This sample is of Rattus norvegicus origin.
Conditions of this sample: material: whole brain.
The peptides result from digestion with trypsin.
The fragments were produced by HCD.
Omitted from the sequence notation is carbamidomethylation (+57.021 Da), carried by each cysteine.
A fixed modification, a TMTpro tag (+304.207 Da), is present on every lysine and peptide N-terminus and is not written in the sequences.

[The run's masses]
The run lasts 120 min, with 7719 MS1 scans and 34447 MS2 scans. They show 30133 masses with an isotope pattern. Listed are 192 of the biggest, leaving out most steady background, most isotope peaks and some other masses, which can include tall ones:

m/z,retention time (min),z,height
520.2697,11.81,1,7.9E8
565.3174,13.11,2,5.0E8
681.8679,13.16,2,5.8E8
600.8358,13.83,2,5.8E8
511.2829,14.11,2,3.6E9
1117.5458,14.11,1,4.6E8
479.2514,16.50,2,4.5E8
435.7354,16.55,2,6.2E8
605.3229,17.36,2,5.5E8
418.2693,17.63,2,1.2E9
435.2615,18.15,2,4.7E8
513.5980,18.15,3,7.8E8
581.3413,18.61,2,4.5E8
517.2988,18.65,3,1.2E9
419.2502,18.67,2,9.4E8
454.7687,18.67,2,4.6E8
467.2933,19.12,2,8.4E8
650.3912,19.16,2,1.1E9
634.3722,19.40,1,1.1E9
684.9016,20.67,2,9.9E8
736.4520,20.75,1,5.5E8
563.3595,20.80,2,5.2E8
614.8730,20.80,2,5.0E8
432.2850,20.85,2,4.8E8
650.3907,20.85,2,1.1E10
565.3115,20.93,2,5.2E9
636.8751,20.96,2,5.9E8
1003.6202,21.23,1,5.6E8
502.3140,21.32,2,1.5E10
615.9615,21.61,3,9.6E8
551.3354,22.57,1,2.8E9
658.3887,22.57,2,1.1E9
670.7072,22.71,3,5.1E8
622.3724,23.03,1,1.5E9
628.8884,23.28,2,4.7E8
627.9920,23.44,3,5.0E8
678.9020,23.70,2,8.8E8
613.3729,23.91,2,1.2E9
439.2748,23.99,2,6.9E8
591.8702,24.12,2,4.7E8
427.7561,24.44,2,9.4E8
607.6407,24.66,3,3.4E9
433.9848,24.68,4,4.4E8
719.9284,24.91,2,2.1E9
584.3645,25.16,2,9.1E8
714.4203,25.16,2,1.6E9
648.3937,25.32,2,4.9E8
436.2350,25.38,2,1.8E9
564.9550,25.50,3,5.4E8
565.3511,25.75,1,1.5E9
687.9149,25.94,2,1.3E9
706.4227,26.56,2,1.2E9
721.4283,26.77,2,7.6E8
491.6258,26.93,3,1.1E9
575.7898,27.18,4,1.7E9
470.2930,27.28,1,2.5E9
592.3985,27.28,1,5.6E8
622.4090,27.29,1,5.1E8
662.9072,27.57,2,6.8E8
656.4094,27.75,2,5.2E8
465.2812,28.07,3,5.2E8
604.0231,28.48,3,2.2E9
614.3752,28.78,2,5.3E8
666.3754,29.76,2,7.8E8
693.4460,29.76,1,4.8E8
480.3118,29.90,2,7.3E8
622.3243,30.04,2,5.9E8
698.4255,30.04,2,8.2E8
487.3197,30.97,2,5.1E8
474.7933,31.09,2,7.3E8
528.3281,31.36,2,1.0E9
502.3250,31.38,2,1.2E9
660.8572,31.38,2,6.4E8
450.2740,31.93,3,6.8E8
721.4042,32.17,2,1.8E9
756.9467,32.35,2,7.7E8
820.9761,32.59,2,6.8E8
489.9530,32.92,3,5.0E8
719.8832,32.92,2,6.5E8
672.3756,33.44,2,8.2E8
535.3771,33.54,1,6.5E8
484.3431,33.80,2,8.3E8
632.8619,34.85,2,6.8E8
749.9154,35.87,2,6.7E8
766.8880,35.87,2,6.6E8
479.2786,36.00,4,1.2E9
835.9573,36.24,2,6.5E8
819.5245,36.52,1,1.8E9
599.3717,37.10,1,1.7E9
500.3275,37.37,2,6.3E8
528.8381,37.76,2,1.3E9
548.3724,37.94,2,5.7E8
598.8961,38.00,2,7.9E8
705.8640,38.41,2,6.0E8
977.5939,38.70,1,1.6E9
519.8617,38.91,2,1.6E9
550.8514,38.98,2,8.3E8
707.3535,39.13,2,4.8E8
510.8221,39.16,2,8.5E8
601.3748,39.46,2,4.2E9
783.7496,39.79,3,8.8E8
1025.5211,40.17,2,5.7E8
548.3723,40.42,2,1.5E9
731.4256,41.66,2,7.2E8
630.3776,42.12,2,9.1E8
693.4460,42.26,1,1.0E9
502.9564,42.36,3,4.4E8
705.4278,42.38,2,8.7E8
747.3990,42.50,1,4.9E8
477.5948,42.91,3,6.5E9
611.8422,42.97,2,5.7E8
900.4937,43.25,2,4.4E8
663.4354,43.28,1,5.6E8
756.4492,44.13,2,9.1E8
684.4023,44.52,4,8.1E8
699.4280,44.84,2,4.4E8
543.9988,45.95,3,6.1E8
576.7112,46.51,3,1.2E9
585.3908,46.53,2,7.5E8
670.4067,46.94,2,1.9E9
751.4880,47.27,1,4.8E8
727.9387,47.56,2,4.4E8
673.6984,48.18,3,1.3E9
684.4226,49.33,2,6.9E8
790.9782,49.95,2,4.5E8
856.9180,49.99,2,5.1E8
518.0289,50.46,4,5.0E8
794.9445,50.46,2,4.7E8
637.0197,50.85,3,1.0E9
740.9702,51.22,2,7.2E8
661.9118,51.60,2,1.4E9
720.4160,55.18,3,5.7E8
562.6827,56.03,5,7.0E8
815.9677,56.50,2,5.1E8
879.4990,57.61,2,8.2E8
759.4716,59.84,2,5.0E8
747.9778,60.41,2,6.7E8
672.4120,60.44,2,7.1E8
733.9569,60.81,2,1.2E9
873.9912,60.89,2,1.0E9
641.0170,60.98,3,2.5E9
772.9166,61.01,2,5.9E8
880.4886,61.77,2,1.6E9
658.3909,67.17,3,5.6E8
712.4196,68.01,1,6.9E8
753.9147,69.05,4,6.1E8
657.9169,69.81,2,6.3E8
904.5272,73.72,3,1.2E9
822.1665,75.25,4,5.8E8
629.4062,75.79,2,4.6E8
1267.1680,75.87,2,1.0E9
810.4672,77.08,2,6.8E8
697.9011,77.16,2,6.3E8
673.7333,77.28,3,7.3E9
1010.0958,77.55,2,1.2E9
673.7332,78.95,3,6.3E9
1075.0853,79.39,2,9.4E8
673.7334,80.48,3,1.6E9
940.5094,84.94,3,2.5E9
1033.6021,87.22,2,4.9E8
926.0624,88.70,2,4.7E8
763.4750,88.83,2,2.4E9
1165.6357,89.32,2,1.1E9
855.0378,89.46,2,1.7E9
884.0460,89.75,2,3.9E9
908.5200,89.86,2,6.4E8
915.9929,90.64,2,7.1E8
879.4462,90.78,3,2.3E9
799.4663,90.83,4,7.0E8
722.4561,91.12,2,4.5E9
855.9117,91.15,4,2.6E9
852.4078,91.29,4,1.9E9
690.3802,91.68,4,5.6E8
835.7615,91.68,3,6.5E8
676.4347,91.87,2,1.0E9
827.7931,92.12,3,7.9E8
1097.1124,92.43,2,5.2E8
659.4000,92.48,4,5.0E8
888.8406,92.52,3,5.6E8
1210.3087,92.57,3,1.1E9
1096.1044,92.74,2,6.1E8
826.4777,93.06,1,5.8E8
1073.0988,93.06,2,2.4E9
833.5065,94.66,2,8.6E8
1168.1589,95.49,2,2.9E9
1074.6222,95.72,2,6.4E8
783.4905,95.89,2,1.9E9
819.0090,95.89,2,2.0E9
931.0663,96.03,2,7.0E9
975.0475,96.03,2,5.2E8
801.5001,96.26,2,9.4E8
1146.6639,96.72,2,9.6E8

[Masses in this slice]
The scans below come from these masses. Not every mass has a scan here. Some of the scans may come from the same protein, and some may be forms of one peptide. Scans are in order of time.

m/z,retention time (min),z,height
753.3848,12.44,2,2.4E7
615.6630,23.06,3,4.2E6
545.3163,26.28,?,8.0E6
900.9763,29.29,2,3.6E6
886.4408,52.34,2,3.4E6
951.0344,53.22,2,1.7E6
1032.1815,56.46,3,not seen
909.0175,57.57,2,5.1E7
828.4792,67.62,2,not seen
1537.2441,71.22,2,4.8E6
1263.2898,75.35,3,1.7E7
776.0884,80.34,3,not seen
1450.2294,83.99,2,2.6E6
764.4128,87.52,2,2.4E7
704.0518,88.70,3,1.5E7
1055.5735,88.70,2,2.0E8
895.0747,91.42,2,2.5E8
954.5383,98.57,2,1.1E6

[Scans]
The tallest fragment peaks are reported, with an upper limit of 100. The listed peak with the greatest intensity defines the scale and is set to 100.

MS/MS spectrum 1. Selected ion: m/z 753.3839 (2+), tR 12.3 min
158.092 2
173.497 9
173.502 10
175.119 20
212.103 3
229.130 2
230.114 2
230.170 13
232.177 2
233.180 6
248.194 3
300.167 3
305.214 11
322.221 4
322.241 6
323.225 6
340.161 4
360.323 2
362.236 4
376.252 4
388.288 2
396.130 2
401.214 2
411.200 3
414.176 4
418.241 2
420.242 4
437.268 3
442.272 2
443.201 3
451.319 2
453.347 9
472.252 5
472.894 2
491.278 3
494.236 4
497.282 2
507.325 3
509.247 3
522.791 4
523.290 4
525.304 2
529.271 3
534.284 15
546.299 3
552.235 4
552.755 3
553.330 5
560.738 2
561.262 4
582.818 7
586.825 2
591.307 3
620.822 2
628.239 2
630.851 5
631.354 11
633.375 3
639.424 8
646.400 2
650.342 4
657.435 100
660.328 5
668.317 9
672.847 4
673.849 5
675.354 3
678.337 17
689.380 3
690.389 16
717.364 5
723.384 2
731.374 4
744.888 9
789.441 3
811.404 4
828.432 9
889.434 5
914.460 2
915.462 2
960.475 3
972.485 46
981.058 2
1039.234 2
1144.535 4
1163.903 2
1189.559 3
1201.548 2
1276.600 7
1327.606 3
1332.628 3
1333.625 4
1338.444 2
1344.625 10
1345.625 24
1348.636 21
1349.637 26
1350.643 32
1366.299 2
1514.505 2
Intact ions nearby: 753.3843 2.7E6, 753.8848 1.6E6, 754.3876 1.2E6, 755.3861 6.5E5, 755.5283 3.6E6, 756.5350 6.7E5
Top candidate: GGDGSPGGAGATAAR (0.99)
Peak labels:
158.092 → y1-NH3+
175.119 → y1+
212.103 → int(PGG)
229.130 → y2-NH3+
230.114 → int(GAT)
300.167 → y3-NH3+
305.214 → intact tag
340.161 → int(PGGAG)
362.236 → b1+
401.214 → y4-NH3+
411.200 → int(PGGAGA)
418.241 → y4+
472.252 → y5-NH3+
529.271 → y6-NH3+
534.284 → b3+
546.299 → y6+
591.307 → b4+
650.342 → a5+
660.328 → b5-H2O+
678.337 → b5+
731.374 → y9+
811.404 → y10-NH3+
828.432 → y10+
889.434 → b8+
915.462 → y11+
960.475 → b9+
972.485 → y12+
1144.535 → y14+

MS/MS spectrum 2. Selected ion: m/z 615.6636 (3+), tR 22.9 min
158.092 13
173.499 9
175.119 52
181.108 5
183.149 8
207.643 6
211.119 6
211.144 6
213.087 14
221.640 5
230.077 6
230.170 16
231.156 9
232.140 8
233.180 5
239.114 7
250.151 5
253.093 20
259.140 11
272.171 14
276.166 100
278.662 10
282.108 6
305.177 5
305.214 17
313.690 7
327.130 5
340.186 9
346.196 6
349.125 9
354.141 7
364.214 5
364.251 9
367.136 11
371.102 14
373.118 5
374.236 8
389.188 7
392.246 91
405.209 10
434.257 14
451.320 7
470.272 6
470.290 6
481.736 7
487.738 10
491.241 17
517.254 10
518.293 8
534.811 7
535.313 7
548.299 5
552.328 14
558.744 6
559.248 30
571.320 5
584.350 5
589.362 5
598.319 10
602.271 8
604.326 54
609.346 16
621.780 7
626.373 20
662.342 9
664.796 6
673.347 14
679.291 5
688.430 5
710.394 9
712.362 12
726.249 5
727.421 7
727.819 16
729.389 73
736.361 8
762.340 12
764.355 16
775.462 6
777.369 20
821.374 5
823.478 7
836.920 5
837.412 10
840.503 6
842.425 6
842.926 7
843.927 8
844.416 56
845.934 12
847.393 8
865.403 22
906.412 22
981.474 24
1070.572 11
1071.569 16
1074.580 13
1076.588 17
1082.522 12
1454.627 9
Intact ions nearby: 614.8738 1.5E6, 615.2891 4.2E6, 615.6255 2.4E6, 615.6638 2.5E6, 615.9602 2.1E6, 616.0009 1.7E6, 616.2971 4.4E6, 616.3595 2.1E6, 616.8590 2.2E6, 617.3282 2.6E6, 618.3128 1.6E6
Top candidate: EGGNDEVLTPTRPR (0.99)
Peak labels:
158.092 → y1-NH3+
175.119 → y1+
272.171 → y2+
305.177 → y5-NH3++
305.214 → intact tag
313.690 → y5++
364.214 → y6++
434.257 → b1+
470.290 → y8++
534.811 → y9++
535.313 → y9++ M+1
548.299 → b3+
609.346 → y5-NH3+
626.373 → y5+
662.342 → b4+
710.394 → y6-NH3+
727.421 → y6+
777.369 → b5+
823.478 → y7-NH3+
840.503 → y7+
906.412 → b6+
Further peaks fit a co-eluting peptide: SPDCTHDNPLETR/3 at m/z 615.96, with y2+ 276.166, y3+ 405.209, y4+ 518.293, b3+ 604.326, y6+ 729.389, b4+ 764.355, y7+ 844.416, b5+ 865.403, y8+ 981.474, y9+ 1082.522, y12+ 1454.627

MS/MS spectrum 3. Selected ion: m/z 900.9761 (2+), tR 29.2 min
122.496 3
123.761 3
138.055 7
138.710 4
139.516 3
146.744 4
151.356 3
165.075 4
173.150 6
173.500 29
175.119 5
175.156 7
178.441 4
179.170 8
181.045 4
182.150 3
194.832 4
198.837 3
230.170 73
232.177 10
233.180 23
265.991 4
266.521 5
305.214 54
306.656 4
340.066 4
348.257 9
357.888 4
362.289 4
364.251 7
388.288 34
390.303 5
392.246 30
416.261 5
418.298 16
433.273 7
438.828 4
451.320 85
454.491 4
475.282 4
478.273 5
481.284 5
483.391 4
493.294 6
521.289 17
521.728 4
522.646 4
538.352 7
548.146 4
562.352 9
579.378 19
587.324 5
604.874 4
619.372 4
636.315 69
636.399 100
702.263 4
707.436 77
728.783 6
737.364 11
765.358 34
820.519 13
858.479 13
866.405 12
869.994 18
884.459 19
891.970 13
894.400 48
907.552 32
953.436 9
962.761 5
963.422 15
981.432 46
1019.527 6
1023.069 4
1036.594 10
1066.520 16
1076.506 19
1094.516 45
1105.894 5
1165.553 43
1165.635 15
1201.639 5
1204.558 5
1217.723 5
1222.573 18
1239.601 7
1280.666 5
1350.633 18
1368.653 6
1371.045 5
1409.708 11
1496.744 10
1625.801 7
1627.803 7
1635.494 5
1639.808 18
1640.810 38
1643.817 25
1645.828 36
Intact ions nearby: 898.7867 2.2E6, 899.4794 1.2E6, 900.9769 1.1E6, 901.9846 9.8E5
Top candidate: SEDEESLAGQK (0.99)
Peak labels:
305.214 → intact tag
364.251 → a1+
392.246 → b1+
451.320 → y1+
493.294 → a2+
521.289 → b2+
562.352 → y2-NH3+
579.378 → y2+
619.372 → y3-NH3+
636.315 → b3+
636.399 → y3+
707.436 → y4+
737.364 → a4+
765.358 → b4+
820.519 → y5+
866.405 → a5+
891.970 → parent-H2O++
894.400 → b5+
907.552 → y6+
953.436 → a6+
963.422 → b6-H2O+
981.432 → b6+
1036.594 → y7+
1066.520 → a7+
1076.506 → b7-H2O+
1094.516 → b7+
1165.553 → b8+
1165.635 → y8+
1204.558 → b9-H2O+
1222.573 → b9+
1280.666 → y9+
1350.633 → b10+
1409.708 → y10+

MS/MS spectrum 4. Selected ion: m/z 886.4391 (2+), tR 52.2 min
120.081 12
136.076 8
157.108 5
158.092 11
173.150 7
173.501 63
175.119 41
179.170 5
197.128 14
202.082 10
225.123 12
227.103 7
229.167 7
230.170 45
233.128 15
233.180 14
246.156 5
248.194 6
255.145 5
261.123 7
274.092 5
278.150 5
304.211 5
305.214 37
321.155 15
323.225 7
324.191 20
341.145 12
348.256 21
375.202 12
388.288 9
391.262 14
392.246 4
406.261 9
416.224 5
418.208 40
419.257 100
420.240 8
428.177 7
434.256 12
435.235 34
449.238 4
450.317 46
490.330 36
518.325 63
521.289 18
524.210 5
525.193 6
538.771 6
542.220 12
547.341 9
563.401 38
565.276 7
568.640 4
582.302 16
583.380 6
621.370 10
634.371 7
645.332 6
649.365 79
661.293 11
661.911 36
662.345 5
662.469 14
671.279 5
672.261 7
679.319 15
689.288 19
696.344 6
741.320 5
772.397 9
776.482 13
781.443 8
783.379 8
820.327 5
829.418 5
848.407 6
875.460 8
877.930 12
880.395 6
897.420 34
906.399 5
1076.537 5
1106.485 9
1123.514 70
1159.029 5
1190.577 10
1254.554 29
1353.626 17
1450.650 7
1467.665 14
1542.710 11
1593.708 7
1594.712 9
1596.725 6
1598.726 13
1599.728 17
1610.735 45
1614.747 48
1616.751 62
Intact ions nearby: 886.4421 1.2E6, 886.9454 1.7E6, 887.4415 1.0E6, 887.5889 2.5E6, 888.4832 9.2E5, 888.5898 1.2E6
Top candidate: NVMPENSNFPYR (0.99)
Peak labels:
120.081 → F immonium
136.076 → Y immonium
157.108 → y1-H2O+
158.092 → y1-NH3+
175.119 → y1+
202.082 → int(NS)
227.103 → int(PE)
233.128 → int(PY-CO)
261.123 → int(PY)
305.214 → intact tag
321.155 → y2-NH3+
341.145 → int(PEN)
391.262 → a1+
418.208 → y3-NH3+
419.257 → b1+
428.177 → int(PENS)
435.235 → y3+
490.330 → a2+
518.325 → b2+
542.220 → int(PENSN)
565.276 → y4-NH3+
582.302 → y4+
621.370 → a3+
649.365 → b3+
679.319 → y5-NH3+
689.288 → int(PENSNF)
696.344 → y5+
783.379 → y6+
875.460 → b5+
877.930 → parent-NH3++
880.395 → y7-NH3+
897.420 → y7+
1076.537 → b7+
1106.485 → y9-NH3+
1123.514 → y9+
1190.577 → b8+
1254.554 → y10+
1353.626 → y11+

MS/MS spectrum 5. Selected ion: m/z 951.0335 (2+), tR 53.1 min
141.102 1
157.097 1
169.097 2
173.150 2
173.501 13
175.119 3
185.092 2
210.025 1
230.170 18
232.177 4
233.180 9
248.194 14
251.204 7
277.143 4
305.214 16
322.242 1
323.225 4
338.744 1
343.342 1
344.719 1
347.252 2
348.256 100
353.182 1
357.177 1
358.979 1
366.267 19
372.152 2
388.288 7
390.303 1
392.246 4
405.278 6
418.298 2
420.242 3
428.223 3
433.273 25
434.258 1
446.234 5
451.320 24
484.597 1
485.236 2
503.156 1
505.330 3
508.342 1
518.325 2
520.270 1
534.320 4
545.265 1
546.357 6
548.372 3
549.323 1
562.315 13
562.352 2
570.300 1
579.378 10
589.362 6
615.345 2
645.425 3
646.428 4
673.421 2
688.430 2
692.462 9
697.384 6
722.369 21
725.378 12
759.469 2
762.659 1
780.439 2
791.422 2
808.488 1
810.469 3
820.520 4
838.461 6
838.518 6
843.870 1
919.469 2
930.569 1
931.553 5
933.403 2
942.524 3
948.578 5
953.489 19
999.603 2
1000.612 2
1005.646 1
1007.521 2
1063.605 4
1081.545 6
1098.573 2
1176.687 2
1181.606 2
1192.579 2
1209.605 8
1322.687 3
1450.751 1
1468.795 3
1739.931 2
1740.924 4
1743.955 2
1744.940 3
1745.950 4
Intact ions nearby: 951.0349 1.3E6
Top candidate: QEYLDQQLQK (0.99)
Peak labels:
305.214 → intact tag
357.177 → int(LDQ)
372.152 → int(DQQ)
405.278 → a1+
433.273 → b1+
451.320 → y1+
485.236 → int(LDQQ)
534.320 → a2+
562.315 → b2+
562.352 → y2-NH3+
579.378 → y2+
692.462 → y3+
697.384 → a3+
725.378 → b3+
810.469 → a4+
820.520 → y4+
838.461 → b4+
931.553 → y5-NH3+
942.524 → parent-NH3++
948.578 → y5+
953.489 → b5+
1063.605 → y6+
1081.545 → b6+
1176.687 → y7+
1181.606 → a7+
1192.579 → b7-NH3+
1209.605 → b7+
1322.687 → b8+
1450.751 → b9+
1468.795 → y9+

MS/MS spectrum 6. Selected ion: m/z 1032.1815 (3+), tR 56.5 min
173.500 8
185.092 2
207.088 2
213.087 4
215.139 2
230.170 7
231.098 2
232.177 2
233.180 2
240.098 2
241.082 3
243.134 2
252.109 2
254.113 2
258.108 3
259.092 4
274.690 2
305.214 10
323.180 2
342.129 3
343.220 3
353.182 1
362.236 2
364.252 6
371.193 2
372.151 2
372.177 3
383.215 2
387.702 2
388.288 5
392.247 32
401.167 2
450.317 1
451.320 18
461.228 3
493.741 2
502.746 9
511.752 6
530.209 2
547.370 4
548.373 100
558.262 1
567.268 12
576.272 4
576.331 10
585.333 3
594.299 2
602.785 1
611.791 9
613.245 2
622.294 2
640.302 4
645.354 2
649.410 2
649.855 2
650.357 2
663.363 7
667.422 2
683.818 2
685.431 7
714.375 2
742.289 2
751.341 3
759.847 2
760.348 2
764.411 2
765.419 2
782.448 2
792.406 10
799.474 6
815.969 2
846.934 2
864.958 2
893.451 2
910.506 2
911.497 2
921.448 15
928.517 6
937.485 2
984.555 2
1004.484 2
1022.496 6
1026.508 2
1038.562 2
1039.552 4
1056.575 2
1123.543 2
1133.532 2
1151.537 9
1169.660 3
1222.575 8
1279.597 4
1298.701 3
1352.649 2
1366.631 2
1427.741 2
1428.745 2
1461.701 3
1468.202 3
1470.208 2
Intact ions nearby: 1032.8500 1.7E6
Top candidate: SPSSEETEAGSSTLEELQENHPK (0.99)
Peak labels:
185.092 → int(PS)
213.087 → int(ET-H2O)
215.139 → int(TL)
231.098 → int(ET)
240.098 → int(QE-H2O)
241.082 → int(EE-H2O)
243.134 → int(LE)
252.109 → int(NH)
258.108 → int(QE)
259.092 → int(EE)
274.690 → y2++
305.214 → intact tag
343.220 → y3++
353.182 → int(ELQ-H2O)
364.252 → a1+
371.193 → int(ELQ)
372.151 → int(QEN)
372.177 → int(LEE)
392.247 → b1+
401.167 → int(PSSE)
451.320 → y1+
530.209 → int(PSSEE)
548.373 → y2+
576.331 → b3+
585.333 → y7++
645.354 → b4-H2O+
649.855 → y8++
650.357 → y8++ M+1
663.363 → b4+
667.422 → y3-H2O+
685.431 → y3+
714.375 → y9++
764.411 → a5+
782.448 → y4-NH3+
792.406 → b5+
799.474 → y4+
864.958 → y12++
893.451 → a6+
910.506 → y5-H2O+
911.497 → y5-NH3+
921.448 → b6+
928.517 → y5+
1004.484 → b7-H2O+
1022.496 → b7+
1026.508 → parent-NH3+++
1038.562 → y6-H2O+
1039.552 → y6-NH3+
1056.575 → y6+
1123.543 → a8+
1133.532 → b8-H2O+
1151.537 → b8+
1169.660 → y7+
1222.575 → b9+
1279.597 → b10+
1298.701 → y8+
1366.631 → b11+
1427.741 → y9+
1428.745 → y9+ M+1

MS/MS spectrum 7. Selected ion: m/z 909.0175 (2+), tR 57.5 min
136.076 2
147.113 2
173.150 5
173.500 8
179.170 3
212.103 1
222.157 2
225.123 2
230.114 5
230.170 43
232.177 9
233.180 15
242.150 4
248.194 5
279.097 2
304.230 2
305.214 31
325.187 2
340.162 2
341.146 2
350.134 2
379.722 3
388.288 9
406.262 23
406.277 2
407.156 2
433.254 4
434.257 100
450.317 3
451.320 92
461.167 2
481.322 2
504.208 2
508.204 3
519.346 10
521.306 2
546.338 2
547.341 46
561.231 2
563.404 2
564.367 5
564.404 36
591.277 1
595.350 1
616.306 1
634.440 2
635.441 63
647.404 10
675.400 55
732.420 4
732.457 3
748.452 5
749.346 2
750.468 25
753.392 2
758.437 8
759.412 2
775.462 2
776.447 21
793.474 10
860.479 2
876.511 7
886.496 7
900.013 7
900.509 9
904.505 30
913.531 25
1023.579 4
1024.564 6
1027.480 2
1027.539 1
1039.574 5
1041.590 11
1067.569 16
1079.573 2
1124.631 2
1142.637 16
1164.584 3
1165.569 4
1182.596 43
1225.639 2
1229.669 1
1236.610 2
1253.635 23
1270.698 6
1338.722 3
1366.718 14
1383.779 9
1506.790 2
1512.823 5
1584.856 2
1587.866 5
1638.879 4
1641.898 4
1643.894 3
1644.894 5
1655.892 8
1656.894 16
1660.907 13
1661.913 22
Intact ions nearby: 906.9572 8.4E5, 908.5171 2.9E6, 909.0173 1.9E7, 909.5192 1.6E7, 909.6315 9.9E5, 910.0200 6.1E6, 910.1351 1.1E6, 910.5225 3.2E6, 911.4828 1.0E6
Top candidate: ELQTQYDALK (0.99)
Peak labels:
136.076 → Y immonium
212.103 → int(QT-H2O)
230.114 → int(QT)
242.150 → int(LQ)
279.097 → int(YD)
305.214 → intact tag
350.134 → int(YDA)
406.262 → a1+
407.156 → int(QYD)
434.257 → b1+
451.320 → y1+
508.204 → int(TQYD)
519.346 → a2+
547.341 → b2+
564.404 → y2+
635.441 → y3+
647.404 → a3+
675.400 → b3+
732.457 → y4-H2O+
748.452 → a4+
750.468 → y4+
758.437 → b4-H2O+
776.447 → b4+
876.511 → a5+
886.496 → b5-H2O+
900.013 → parent-H2O++
900.509 → parent-NH3++
904.505 → b5+
913.531 → y5+
1023.579 → y6-H2O+
1024.564 → y6-NH3+
1039.574 → a6+
1041.590 → y6+
1067.569 → b6+
1124.631 → y7-H2O+
1142.637 → y7+
1164.584 → b7-H2O+
1165.569 → b7-NH3+
1182.596 → b7+
1225.639 → a8+
1236.610 → b8-NH3+
1253.635 → b8+
1270.698 → y8+
1338.722 → a9+
1366.718 → b9+
1383.779 → y9+

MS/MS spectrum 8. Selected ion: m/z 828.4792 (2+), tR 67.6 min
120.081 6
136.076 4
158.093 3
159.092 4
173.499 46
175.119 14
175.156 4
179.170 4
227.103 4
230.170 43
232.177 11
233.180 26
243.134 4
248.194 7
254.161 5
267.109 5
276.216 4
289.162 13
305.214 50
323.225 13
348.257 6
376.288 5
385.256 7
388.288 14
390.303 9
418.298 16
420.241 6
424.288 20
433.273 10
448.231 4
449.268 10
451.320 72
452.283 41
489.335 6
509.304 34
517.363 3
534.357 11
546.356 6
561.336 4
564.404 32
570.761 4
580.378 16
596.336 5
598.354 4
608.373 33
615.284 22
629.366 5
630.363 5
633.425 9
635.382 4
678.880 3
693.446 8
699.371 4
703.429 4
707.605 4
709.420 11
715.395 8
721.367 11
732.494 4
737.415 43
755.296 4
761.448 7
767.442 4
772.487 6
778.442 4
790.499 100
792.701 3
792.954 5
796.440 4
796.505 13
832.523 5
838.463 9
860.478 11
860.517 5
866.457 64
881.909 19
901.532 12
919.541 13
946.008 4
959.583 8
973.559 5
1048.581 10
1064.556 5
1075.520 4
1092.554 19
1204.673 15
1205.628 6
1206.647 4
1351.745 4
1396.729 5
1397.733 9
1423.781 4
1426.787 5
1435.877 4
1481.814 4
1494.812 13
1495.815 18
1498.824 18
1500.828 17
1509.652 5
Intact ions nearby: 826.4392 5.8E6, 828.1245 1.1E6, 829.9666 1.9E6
Top candidate: FGVEEPELK (0.99)
Peak labels:
120.081 → F immonium
227.103 → int(EP)
243.134 → int(EL)
305.214 → intact tag
424.288 → a1+
451.320 → y1+
452.283 → b1+
509.304 → b2+
564.404 → y2+
580.378 → a3+
608.373 → b3+
693.446 → y3+
709.420 → a4+
737.415 → b4+
772.487 → y4-H2O+
790.499 → y4+
838.463 → a5+
866.457 → b5+
901.532 → y5-H2O+
919.541 → y5+
1048.581 → y6+
1064.556 → a7+
1092.554 → b7+
1204.673 → y8+
1205.628 → b8+

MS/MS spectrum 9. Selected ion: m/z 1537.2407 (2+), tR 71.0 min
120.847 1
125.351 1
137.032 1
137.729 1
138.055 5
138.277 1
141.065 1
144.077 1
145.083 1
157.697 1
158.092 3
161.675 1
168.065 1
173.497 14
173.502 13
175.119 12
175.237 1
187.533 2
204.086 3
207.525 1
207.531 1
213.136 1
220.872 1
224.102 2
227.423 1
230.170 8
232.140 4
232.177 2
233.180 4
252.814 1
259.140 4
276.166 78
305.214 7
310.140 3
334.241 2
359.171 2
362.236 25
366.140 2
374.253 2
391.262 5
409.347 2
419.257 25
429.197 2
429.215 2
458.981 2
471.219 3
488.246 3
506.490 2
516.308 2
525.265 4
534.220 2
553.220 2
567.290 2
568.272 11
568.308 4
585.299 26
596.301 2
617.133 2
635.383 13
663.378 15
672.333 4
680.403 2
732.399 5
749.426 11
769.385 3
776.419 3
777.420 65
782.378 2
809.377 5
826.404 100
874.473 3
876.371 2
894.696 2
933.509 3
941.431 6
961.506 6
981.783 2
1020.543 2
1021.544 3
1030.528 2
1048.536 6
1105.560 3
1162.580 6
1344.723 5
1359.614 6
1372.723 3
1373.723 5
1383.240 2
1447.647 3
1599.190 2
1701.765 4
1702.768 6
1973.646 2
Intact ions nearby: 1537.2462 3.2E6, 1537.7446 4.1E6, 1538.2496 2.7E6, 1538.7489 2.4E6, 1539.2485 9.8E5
Top candidate: GGPFNPSSGGPLPASSPSSFDGPSPPDTR (0.99)
Peak labels:
158.092 → y1-NH3+
175.119 → y1+
259.140 → y2-NH3+
276.166 → y2+
305.214 → intact tag
310.140 → int(PPD)
334.241 → a1+
359.171 → int(PFN)
362.236 → b1+
391.262 → a2+
419.257 → b2+
471.219 → y4-NH3+
488.246 → y4+
516.308 → b3+
534.220 → int(PSSFD)
567.290 → y5-H2O+
568.272 → y5-NH3+
585.299 → y5+
635.383 → a4+
663.378 → b4+
672.333 → y6+
749.426 → a5+
769.385 → y7+
777.420 → b5+
809.377 → y8-NH3+
826.404 → y8+
874.473 → b6+
933.509 → a7+
941.431 → y9+
961.506 → b7+
1020.543 → a8+
1030.528 → b8-H2O+
1048.536 → b8+
1105.560 → b9+
1162.580 → b10+
1344.723 → a12+
1359.614 → y13+
1372.723 → b12+
1373.723 → b12+ M+1
1701.765 → y17+
1702.768 → y17+ M+1

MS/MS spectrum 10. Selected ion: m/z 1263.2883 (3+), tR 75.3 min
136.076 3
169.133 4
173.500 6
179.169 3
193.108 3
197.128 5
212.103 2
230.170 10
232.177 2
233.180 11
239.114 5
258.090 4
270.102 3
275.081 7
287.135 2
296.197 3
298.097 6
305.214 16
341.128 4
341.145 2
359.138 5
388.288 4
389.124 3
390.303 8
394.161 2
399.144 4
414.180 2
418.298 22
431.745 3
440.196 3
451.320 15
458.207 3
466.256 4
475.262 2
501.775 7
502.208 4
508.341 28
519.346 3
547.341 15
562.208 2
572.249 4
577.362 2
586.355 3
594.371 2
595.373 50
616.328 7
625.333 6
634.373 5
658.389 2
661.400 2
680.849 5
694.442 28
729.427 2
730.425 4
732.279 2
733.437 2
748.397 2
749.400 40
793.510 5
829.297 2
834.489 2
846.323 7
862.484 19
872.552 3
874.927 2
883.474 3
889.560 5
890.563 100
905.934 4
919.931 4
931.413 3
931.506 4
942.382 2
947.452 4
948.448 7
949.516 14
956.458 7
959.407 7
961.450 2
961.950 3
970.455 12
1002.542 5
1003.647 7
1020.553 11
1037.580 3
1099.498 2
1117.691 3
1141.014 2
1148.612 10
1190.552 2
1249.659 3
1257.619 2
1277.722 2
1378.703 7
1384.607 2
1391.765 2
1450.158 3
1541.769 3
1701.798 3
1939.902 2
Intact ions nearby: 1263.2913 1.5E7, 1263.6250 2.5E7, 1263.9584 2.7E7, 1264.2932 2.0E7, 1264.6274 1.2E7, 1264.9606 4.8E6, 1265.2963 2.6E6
Top candidate: LESDISAQTEYCHTPCTVNCNIPVVSGK (0.99)
Peak labels:
136.076 → Y immonium
169.133 → int(PV-CO)
197.128 → int(PV)
239.114 → int(HT)
258.090 → int(PC)
270.102 → int(CH-CO)
275.081 → int(NC)
287.135 → int(SAQ)
296.197 → int(PVV)
298.097 → int(CH)
305.214 → intact tag
341.128 → int(TPC-H2O)
359.138 → int(TPC)
389.124 → int(NCN)
390.303 → a1+
394.161 → int(TEY)
399.144 → int(CHT)
418.298 → b1+
451.320 → y1+
458.207 → int(PCTV)
502.208 → int(NCNI)
508.341 → y2+
519.346 → a2+
547.341 → b2+
562.208 → int(YCHT)
572.249 → int(PCTVN)
577.362 → y3-H2O+
595.373 → y3+
634.373 → b3+
694.442 → y4+
732.279 → int(PCTVNC)
749.400 → b4+
793.510 → y5+
834.489 → a5+
862.484 → b5+
872.552 → y6-H2O+
890.563 → y6+
919.931 → b13++
931.506 → b6-H2O+
949.516 → b6+
961.450 → b14-H2O++
961.950 → b14-NH3++
970.455 → b14++
1002.542 → b7-H2O+
1003.647 → y7+
1020.553 → b7+
1117.691 → y8+
1141.014 → b17-NH3++
1148.612 → b8+
1190.552 → b18-NH3++
1249.659 → b9+
1257.619 → parent-NH3+++
1277.722 → y9+
1378.703 → b10+
1384.607 → b21-NH3++
1391.765 → y10+
1541.769 → b11+
1701.798 → b12+
1939.902 → b14+

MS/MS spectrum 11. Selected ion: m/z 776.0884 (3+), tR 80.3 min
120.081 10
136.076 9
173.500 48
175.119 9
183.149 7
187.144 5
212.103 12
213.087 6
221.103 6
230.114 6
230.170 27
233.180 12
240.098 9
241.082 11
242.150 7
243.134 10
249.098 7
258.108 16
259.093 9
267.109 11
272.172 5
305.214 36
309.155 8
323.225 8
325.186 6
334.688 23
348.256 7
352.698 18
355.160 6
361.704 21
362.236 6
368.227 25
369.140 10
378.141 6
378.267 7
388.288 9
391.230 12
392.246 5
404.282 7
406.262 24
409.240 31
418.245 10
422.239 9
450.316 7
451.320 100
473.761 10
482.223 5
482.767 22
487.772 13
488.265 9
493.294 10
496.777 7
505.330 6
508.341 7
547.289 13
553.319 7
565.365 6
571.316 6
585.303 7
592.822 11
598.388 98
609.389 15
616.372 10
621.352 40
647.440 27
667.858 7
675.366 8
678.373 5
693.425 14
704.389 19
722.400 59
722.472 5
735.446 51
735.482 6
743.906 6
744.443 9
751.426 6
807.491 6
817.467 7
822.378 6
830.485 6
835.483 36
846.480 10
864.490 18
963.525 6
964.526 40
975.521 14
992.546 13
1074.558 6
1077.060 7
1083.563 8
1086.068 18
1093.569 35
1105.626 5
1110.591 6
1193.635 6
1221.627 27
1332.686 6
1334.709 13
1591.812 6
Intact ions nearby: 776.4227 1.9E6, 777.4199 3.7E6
Top candidate: TSQTLEEQIQEHFK (0.99)
Peak labels:
120.081 → F immonium
212.103 → int(QT-H2O)
230.114 → int(QT)
240.098 → int(EQ-H2O)
241.082 → int(EE-H2O)
242.150 → int(QI)
243.134 → int(LE)
249.098 → int(EH-H2O)
258.108 → int(EQ)
259.093 → int(EE)
267.109 → int(EH)
305.214 → intact tag
368.227 → y3++
378.267 → a1+
406.262 → b1+
451.320 → y1+
487.772 → y5-H2O++
488.265 → y5-NH3++
493.294 → b2+
496.777 → y5++
553.319 → y6++
598.388 → y2+
621.352 → b3+
704.389 → b4-H2O+
722.400 → b4+
735.446 → y3+
807.491 → a5+
817.467 → b5-H2O+
835.483 → b5+
846.480 → y4-H2O+
864.490 → y4+
964.526 → b6+
975.521 → y5-NH3+
992.546 → y5+
1093.569 → b7+
1105.626 → y6+
1193.635 → a8+
1221.627 → b8+
1334.709 → b9+
1591.812 → b11+

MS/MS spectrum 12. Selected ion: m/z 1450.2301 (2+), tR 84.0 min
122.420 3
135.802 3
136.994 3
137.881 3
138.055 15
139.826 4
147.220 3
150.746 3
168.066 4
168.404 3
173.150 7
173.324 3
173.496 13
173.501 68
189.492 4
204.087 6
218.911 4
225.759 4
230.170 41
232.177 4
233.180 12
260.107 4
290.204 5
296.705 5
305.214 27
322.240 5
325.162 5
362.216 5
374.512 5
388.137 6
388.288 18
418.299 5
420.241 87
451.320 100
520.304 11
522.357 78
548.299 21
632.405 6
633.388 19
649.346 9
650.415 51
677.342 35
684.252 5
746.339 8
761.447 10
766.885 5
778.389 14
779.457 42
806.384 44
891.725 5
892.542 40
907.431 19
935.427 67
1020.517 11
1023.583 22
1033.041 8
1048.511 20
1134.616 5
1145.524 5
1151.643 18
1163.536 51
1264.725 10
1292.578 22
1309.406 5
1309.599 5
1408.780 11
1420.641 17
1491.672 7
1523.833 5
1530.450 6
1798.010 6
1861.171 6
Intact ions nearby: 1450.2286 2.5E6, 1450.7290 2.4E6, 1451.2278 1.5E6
Top candidate: DQEEELDEQAGSIQMLEQAK (0.99)
Peak labels:
260.107 → int(QM)
305.214 → intact tag
388.137 → int(EEE)
420.241 → b1+
451.320 → y1+
520.304 → a2+
522.357 → y2+
548.299 → b2+
632.405 → y3-H2O+
633.388 → y3-NH3+
649.346 → a3+
650.415 → y3+
677.342 → b3+
761.447 → y4-H2O+
778.389 → a4+
779.457 → y4+
806.384 → b4+
892.542 → y5+
907.431 → a5+
935.427 → b5+
1020.517 → a6+
1023.583 → y6+
1048.511 → b6+
1134.616 → y7-NH3+
1145.524 → b7-H2O+
1151.643 → y7+
1163.536 → b7+
1264.725 → y8+
1292.578 → b8+
1408.780 → y10+
1420.641 → b9+
1491.672 → b10+

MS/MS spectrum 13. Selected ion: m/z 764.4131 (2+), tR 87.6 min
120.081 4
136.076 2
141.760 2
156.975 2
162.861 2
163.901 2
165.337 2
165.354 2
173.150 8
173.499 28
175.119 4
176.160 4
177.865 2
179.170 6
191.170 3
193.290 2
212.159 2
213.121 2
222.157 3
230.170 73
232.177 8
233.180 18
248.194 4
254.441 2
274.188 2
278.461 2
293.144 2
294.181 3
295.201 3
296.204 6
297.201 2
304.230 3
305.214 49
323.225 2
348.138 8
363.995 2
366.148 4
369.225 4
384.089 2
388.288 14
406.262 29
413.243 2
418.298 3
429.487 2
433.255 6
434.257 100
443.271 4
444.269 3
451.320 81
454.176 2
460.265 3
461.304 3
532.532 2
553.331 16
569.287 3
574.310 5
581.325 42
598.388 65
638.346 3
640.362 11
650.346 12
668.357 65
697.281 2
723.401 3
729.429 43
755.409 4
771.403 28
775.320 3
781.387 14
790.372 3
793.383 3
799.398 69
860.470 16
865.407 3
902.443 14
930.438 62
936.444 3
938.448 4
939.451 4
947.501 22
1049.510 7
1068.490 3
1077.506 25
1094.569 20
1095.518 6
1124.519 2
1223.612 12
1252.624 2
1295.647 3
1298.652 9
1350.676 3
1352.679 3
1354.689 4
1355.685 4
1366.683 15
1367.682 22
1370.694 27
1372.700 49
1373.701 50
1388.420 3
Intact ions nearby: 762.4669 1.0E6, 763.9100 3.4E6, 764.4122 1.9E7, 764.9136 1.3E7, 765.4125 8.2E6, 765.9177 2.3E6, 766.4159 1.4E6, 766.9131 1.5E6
Top candidate: EFSMMFK (0.99)
Peak labels:
120.081 → F immonium
305.214 → intact tag
348.138 → int(FSM-H2O)
366.148 → int(FSM)
406.262 → a1+
434.257 → b1+
451.320 → y1+
553.331 → a2+
581.325 → b2+
598.388 → y2+
640.362 → a3+
650.346 → b3-H2O+
668.357 → b3+
729.429 → y3+
755.409 → parent-H2O++
771.403 → a4+
781.387 → b4-H2O+
799.398 → b4+
860.470 → y4+
902.443 → a5+
930.438 → b5+
947.501 → y5+
1049.510 → a6+
1077.506 → b6+
1094.569 → y6+

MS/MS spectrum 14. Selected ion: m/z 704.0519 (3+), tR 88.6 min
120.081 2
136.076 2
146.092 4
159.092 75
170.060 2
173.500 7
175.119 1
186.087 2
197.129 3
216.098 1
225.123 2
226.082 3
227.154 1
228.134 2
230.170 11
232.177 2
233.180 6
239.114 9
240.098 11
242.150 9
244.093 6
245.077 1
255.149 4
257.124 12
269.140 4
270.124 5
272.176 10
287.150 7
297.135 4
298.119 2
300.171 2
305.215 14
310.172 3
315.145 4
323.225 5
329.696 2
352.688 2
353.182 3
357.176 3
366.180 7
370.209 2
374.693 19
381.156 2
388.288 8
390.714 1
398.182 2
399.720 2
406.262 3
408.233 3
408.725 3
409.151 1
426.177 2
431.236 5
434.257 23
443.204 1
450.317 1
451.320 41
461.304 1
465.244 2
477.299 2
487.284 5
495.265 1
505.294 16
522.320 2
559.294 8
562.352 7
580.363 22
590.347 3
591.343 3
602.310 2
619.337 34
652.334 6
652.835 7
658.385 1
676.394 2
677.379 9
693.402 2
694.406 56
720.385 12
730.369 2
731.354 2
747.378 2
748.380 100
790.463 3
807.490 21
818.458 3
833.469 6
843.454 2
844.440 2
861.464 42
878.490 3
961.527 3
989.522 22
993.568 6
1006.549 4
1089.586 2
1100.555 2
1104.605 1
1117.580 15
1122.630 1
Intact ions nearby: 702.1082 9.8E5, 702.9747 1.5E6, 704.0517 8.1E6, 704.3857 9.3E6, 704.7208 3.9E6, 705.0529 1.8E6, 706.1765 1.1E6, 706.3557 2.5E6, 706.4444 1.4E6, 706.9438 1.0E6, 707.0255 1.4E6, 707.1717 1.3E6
Top candidate: EANELQQWINEK (0.99)
Peak labels:
159.092 → W immonium
186.087 → int(AN)
216.098 → int(NE-CO)
226.082 → int(NE-H2O)
228.134 → int(IN)
242.150 → int(LQ)
244.093 → int(NE)
257.124 → int(QQ)
272.176 → int(WI-CO)
287.150 → int(QW-CO)
300.171 → int(WI)
305.215 → intact tag
315.145 → int(QW)
357.176 → int(NEL)
370.209 → int(LQQ)
406.262 → a1+
434.257 → b1+
443.204 → int(QQW)
451.320 → y1+
477.299 → a2+
487.284 → b2-H2O+
505.294 → b2+
562.352 → y2-H2O+
580.363 → y2+
591.343 → a3+
602.310 → b3-NH3+
619.337 → b3+
676.394 → y3-H2O+
677.379 → y3-NH3+
694.406 → y3+
720.385 → a4+
730.369 → b4-H2O+
731.354 → b4-NH3+
748.380 → b4+
790.463 → y4-NH3+
807.490 → y4+
833.469 → a5+
843.454 → b5-H2O+
844.440 → b5-NH3+
861.464 → b5+
961.527 → a6+
989.522 → b6+
993.568 → y5+
1089.586 → a7+
1100.555 → b7-NH3+
1104.605 → y6-NH3+
1117.580 → b7+

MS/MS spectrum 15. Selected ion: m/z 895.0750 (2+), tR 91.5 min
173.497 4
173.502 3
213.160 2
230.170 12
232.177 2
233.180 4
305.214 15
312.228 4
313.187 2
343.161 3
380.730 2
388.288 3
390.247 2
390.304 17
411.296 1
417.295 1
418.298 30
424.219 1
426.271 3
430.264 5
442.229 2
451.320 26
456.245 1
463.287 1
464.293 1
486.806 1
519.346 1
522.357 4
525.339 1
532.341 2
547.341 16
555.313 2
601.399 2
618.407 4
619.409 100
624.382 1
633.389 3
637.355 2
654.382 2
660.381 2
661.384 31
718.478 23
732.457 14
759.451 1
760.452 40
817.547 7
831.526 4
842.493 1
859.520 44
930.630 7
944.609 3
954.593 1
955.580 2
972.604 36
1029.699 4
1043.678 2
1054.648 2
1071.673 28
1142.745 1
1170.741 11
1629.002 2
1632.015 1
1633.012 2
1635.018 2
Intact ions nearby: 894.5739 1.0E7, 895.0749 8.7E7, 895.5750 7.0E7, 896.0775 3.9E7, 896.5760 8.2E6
Top candidate: IENVVLVVPAK (0.99)
Peak labels:
213.160 → int(VL)
305.214 → intact tag
312.228 → int(VVL)
313.187 → int(NVV)
343.161 → int(ENV)
390.304 → a1+
411.296 → int(VVLV)
418.298 → b1+
426.271 → int(NVVL)
442.229 → int(ENVV)
451.320 → y1+
519.346 → a2+
522.357 → y2+
547.341 → b2+
601.399 → y3-H2O+
619.409 → y3+
633.389 → a3+
661.384 → b3+
718.478 → y4+
732.457 → a4+
760.452 → b4+
817.547 → y5+
831.526 → a5+
842.493 → b5-NH3+
859.520 → b5+
930.630 → y6+
944.609 → a6+
954.593 → b6-H2O+
955.580 → b6-NH3+
972.604 → b6+
1029.699 → y7+
1043.678 → a7+
1054.648 → b7-NH3+
1071.673 → b7+
1142.745 → a8+
1170.741 → b8+

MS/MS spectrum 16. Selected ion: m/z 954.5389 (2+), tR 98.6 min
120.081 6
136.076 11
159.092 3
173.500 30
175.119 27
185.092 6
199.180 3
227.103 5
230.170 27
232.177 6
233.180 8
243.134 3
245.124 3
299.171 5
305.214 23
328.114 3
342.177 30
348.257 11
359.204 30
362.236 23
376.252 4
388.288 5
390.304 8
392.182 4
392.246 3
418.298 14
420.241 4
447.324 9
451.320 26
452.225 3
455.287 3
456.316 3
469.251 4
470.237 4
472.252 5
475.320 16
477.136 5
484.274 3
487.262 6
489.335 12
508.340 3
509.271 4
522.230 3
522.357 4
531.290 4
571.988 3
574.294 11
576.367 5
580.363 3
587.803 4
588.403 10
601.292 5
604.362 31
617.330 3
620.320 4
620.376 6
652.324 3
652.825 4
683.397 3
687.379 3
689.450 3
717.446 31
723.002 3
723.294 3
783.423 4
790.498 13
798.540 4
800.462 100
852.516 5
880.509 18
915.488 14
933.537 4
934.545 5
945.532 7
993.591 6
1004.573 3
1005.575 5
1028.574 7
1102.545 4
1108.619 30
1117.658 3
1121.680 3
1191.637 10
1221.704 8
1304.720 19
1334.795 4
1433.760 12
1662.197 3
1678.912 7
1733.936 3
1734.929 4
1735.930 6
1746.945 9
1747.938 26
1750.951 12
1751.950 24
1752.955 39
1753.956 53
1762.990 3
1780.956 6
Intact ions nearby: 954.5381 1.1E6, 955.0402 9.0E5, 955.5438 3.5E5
Top candidate: GLELYLDLLSQPSR (0.99)
Peak labels:
136.076 → Y immonium
175.119 → y1+
185.092 → int(PS)
243.134 → int(LE)
245.124 → y2-NH3+
305.214 → intact tag
342.177 → y3-NH3+
359.204 → y3+
362.236 → b1+
392.182 → int(YLD)
447.324 → a2+
455.287 → int(LDLL)
469.251 → y4-H2O+
470.237 → y4-NH3+
475.320 → b2+
487.262 → y4+
574.294 → y5+
576.367 → a3+
587.803 → y10-NH3++
604.362 → b3+
687.379 → y6+
689.450 → a4+
717.446 → b4+
800.462 → y7+
852.516 → a5+
880.509 → b5+
915.488 → y8+
945.532 → parent-H2O++
993.591 → b6+
1028.574 → y9+
1108.619 → b7+
1191.637 → y10+
1221.704 → b8+
1304.720 → y11+
1334.795 → b9+
1433.760 → y12+

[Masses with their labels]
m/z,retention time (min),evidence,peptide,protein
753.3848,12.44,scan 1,GGDGSPGGAGATAAR,Pgrmc2
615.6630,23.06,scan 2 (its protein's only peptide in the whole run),EGGNDEVLTPTRPR,Nhsl1 (rests on one peptide)
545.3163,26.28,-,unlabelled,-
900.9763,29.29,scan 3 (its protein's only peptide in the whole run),SEDEESLAGQK,Mcrs1 (rests on one peptide)
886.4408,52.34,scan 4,NVMPENSNFPYR,Ak5
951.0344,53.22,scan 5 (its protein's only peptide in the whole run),QEYLDQQLQK,Kif13b (rests on one peptide)
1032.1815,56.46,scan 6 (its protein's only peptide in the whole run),SPSSEETEAGSSTLEELQENHPK,Uri1 (rests on one peptide)
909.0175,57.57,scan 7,ELQTQYDALK,Myo18a
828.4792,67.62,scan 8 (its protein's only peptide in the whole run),FGVEEPELK,Pcdhga2 (rests on one peptide)
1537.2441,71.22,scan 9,GGPFNPSSGGPLPASSPSSFDGPSPPDTR,Shank1
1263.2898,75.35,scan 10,LESDISAQTEYCHTPCTVNCNIPVVSGK,Fgb
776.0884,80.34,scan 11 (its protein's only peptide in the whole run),TSQTLEEQIQEHFK,Nadsyn1 (rests on one peptide)
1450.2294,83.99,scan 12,DQEEELDEQAGSIQMLEQAK,Myo18a
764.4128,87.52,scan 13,EFSMMFK,Sptan1
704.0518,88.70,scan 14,EANELQQWINEK,Sptan1
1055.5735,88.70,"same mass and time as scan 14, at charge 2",EANELQQWINEK,Sptan1
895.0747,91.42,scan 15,IENVVLVVPAK,Xpnpep1
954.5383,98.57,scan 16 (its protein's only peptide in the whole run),GLELYLDLLSQPSR,Gstt2 (rests on one peptide)

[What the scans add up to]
- Scans 7 and 12: 2 peptides of Unconventional myosin-XVIIIa (Myo18a, D3ZFD0). These scans cover residues 1318-1327 and 1543-1562 of its 2044 residues.
- Scans 13 and 14: 2 peptides of Spectrin alpha chain, non-erythrocytic 1 (Sptan1, P16086). These scans cover residues 1099-1110 and 2327-2333 of its 2472 residues.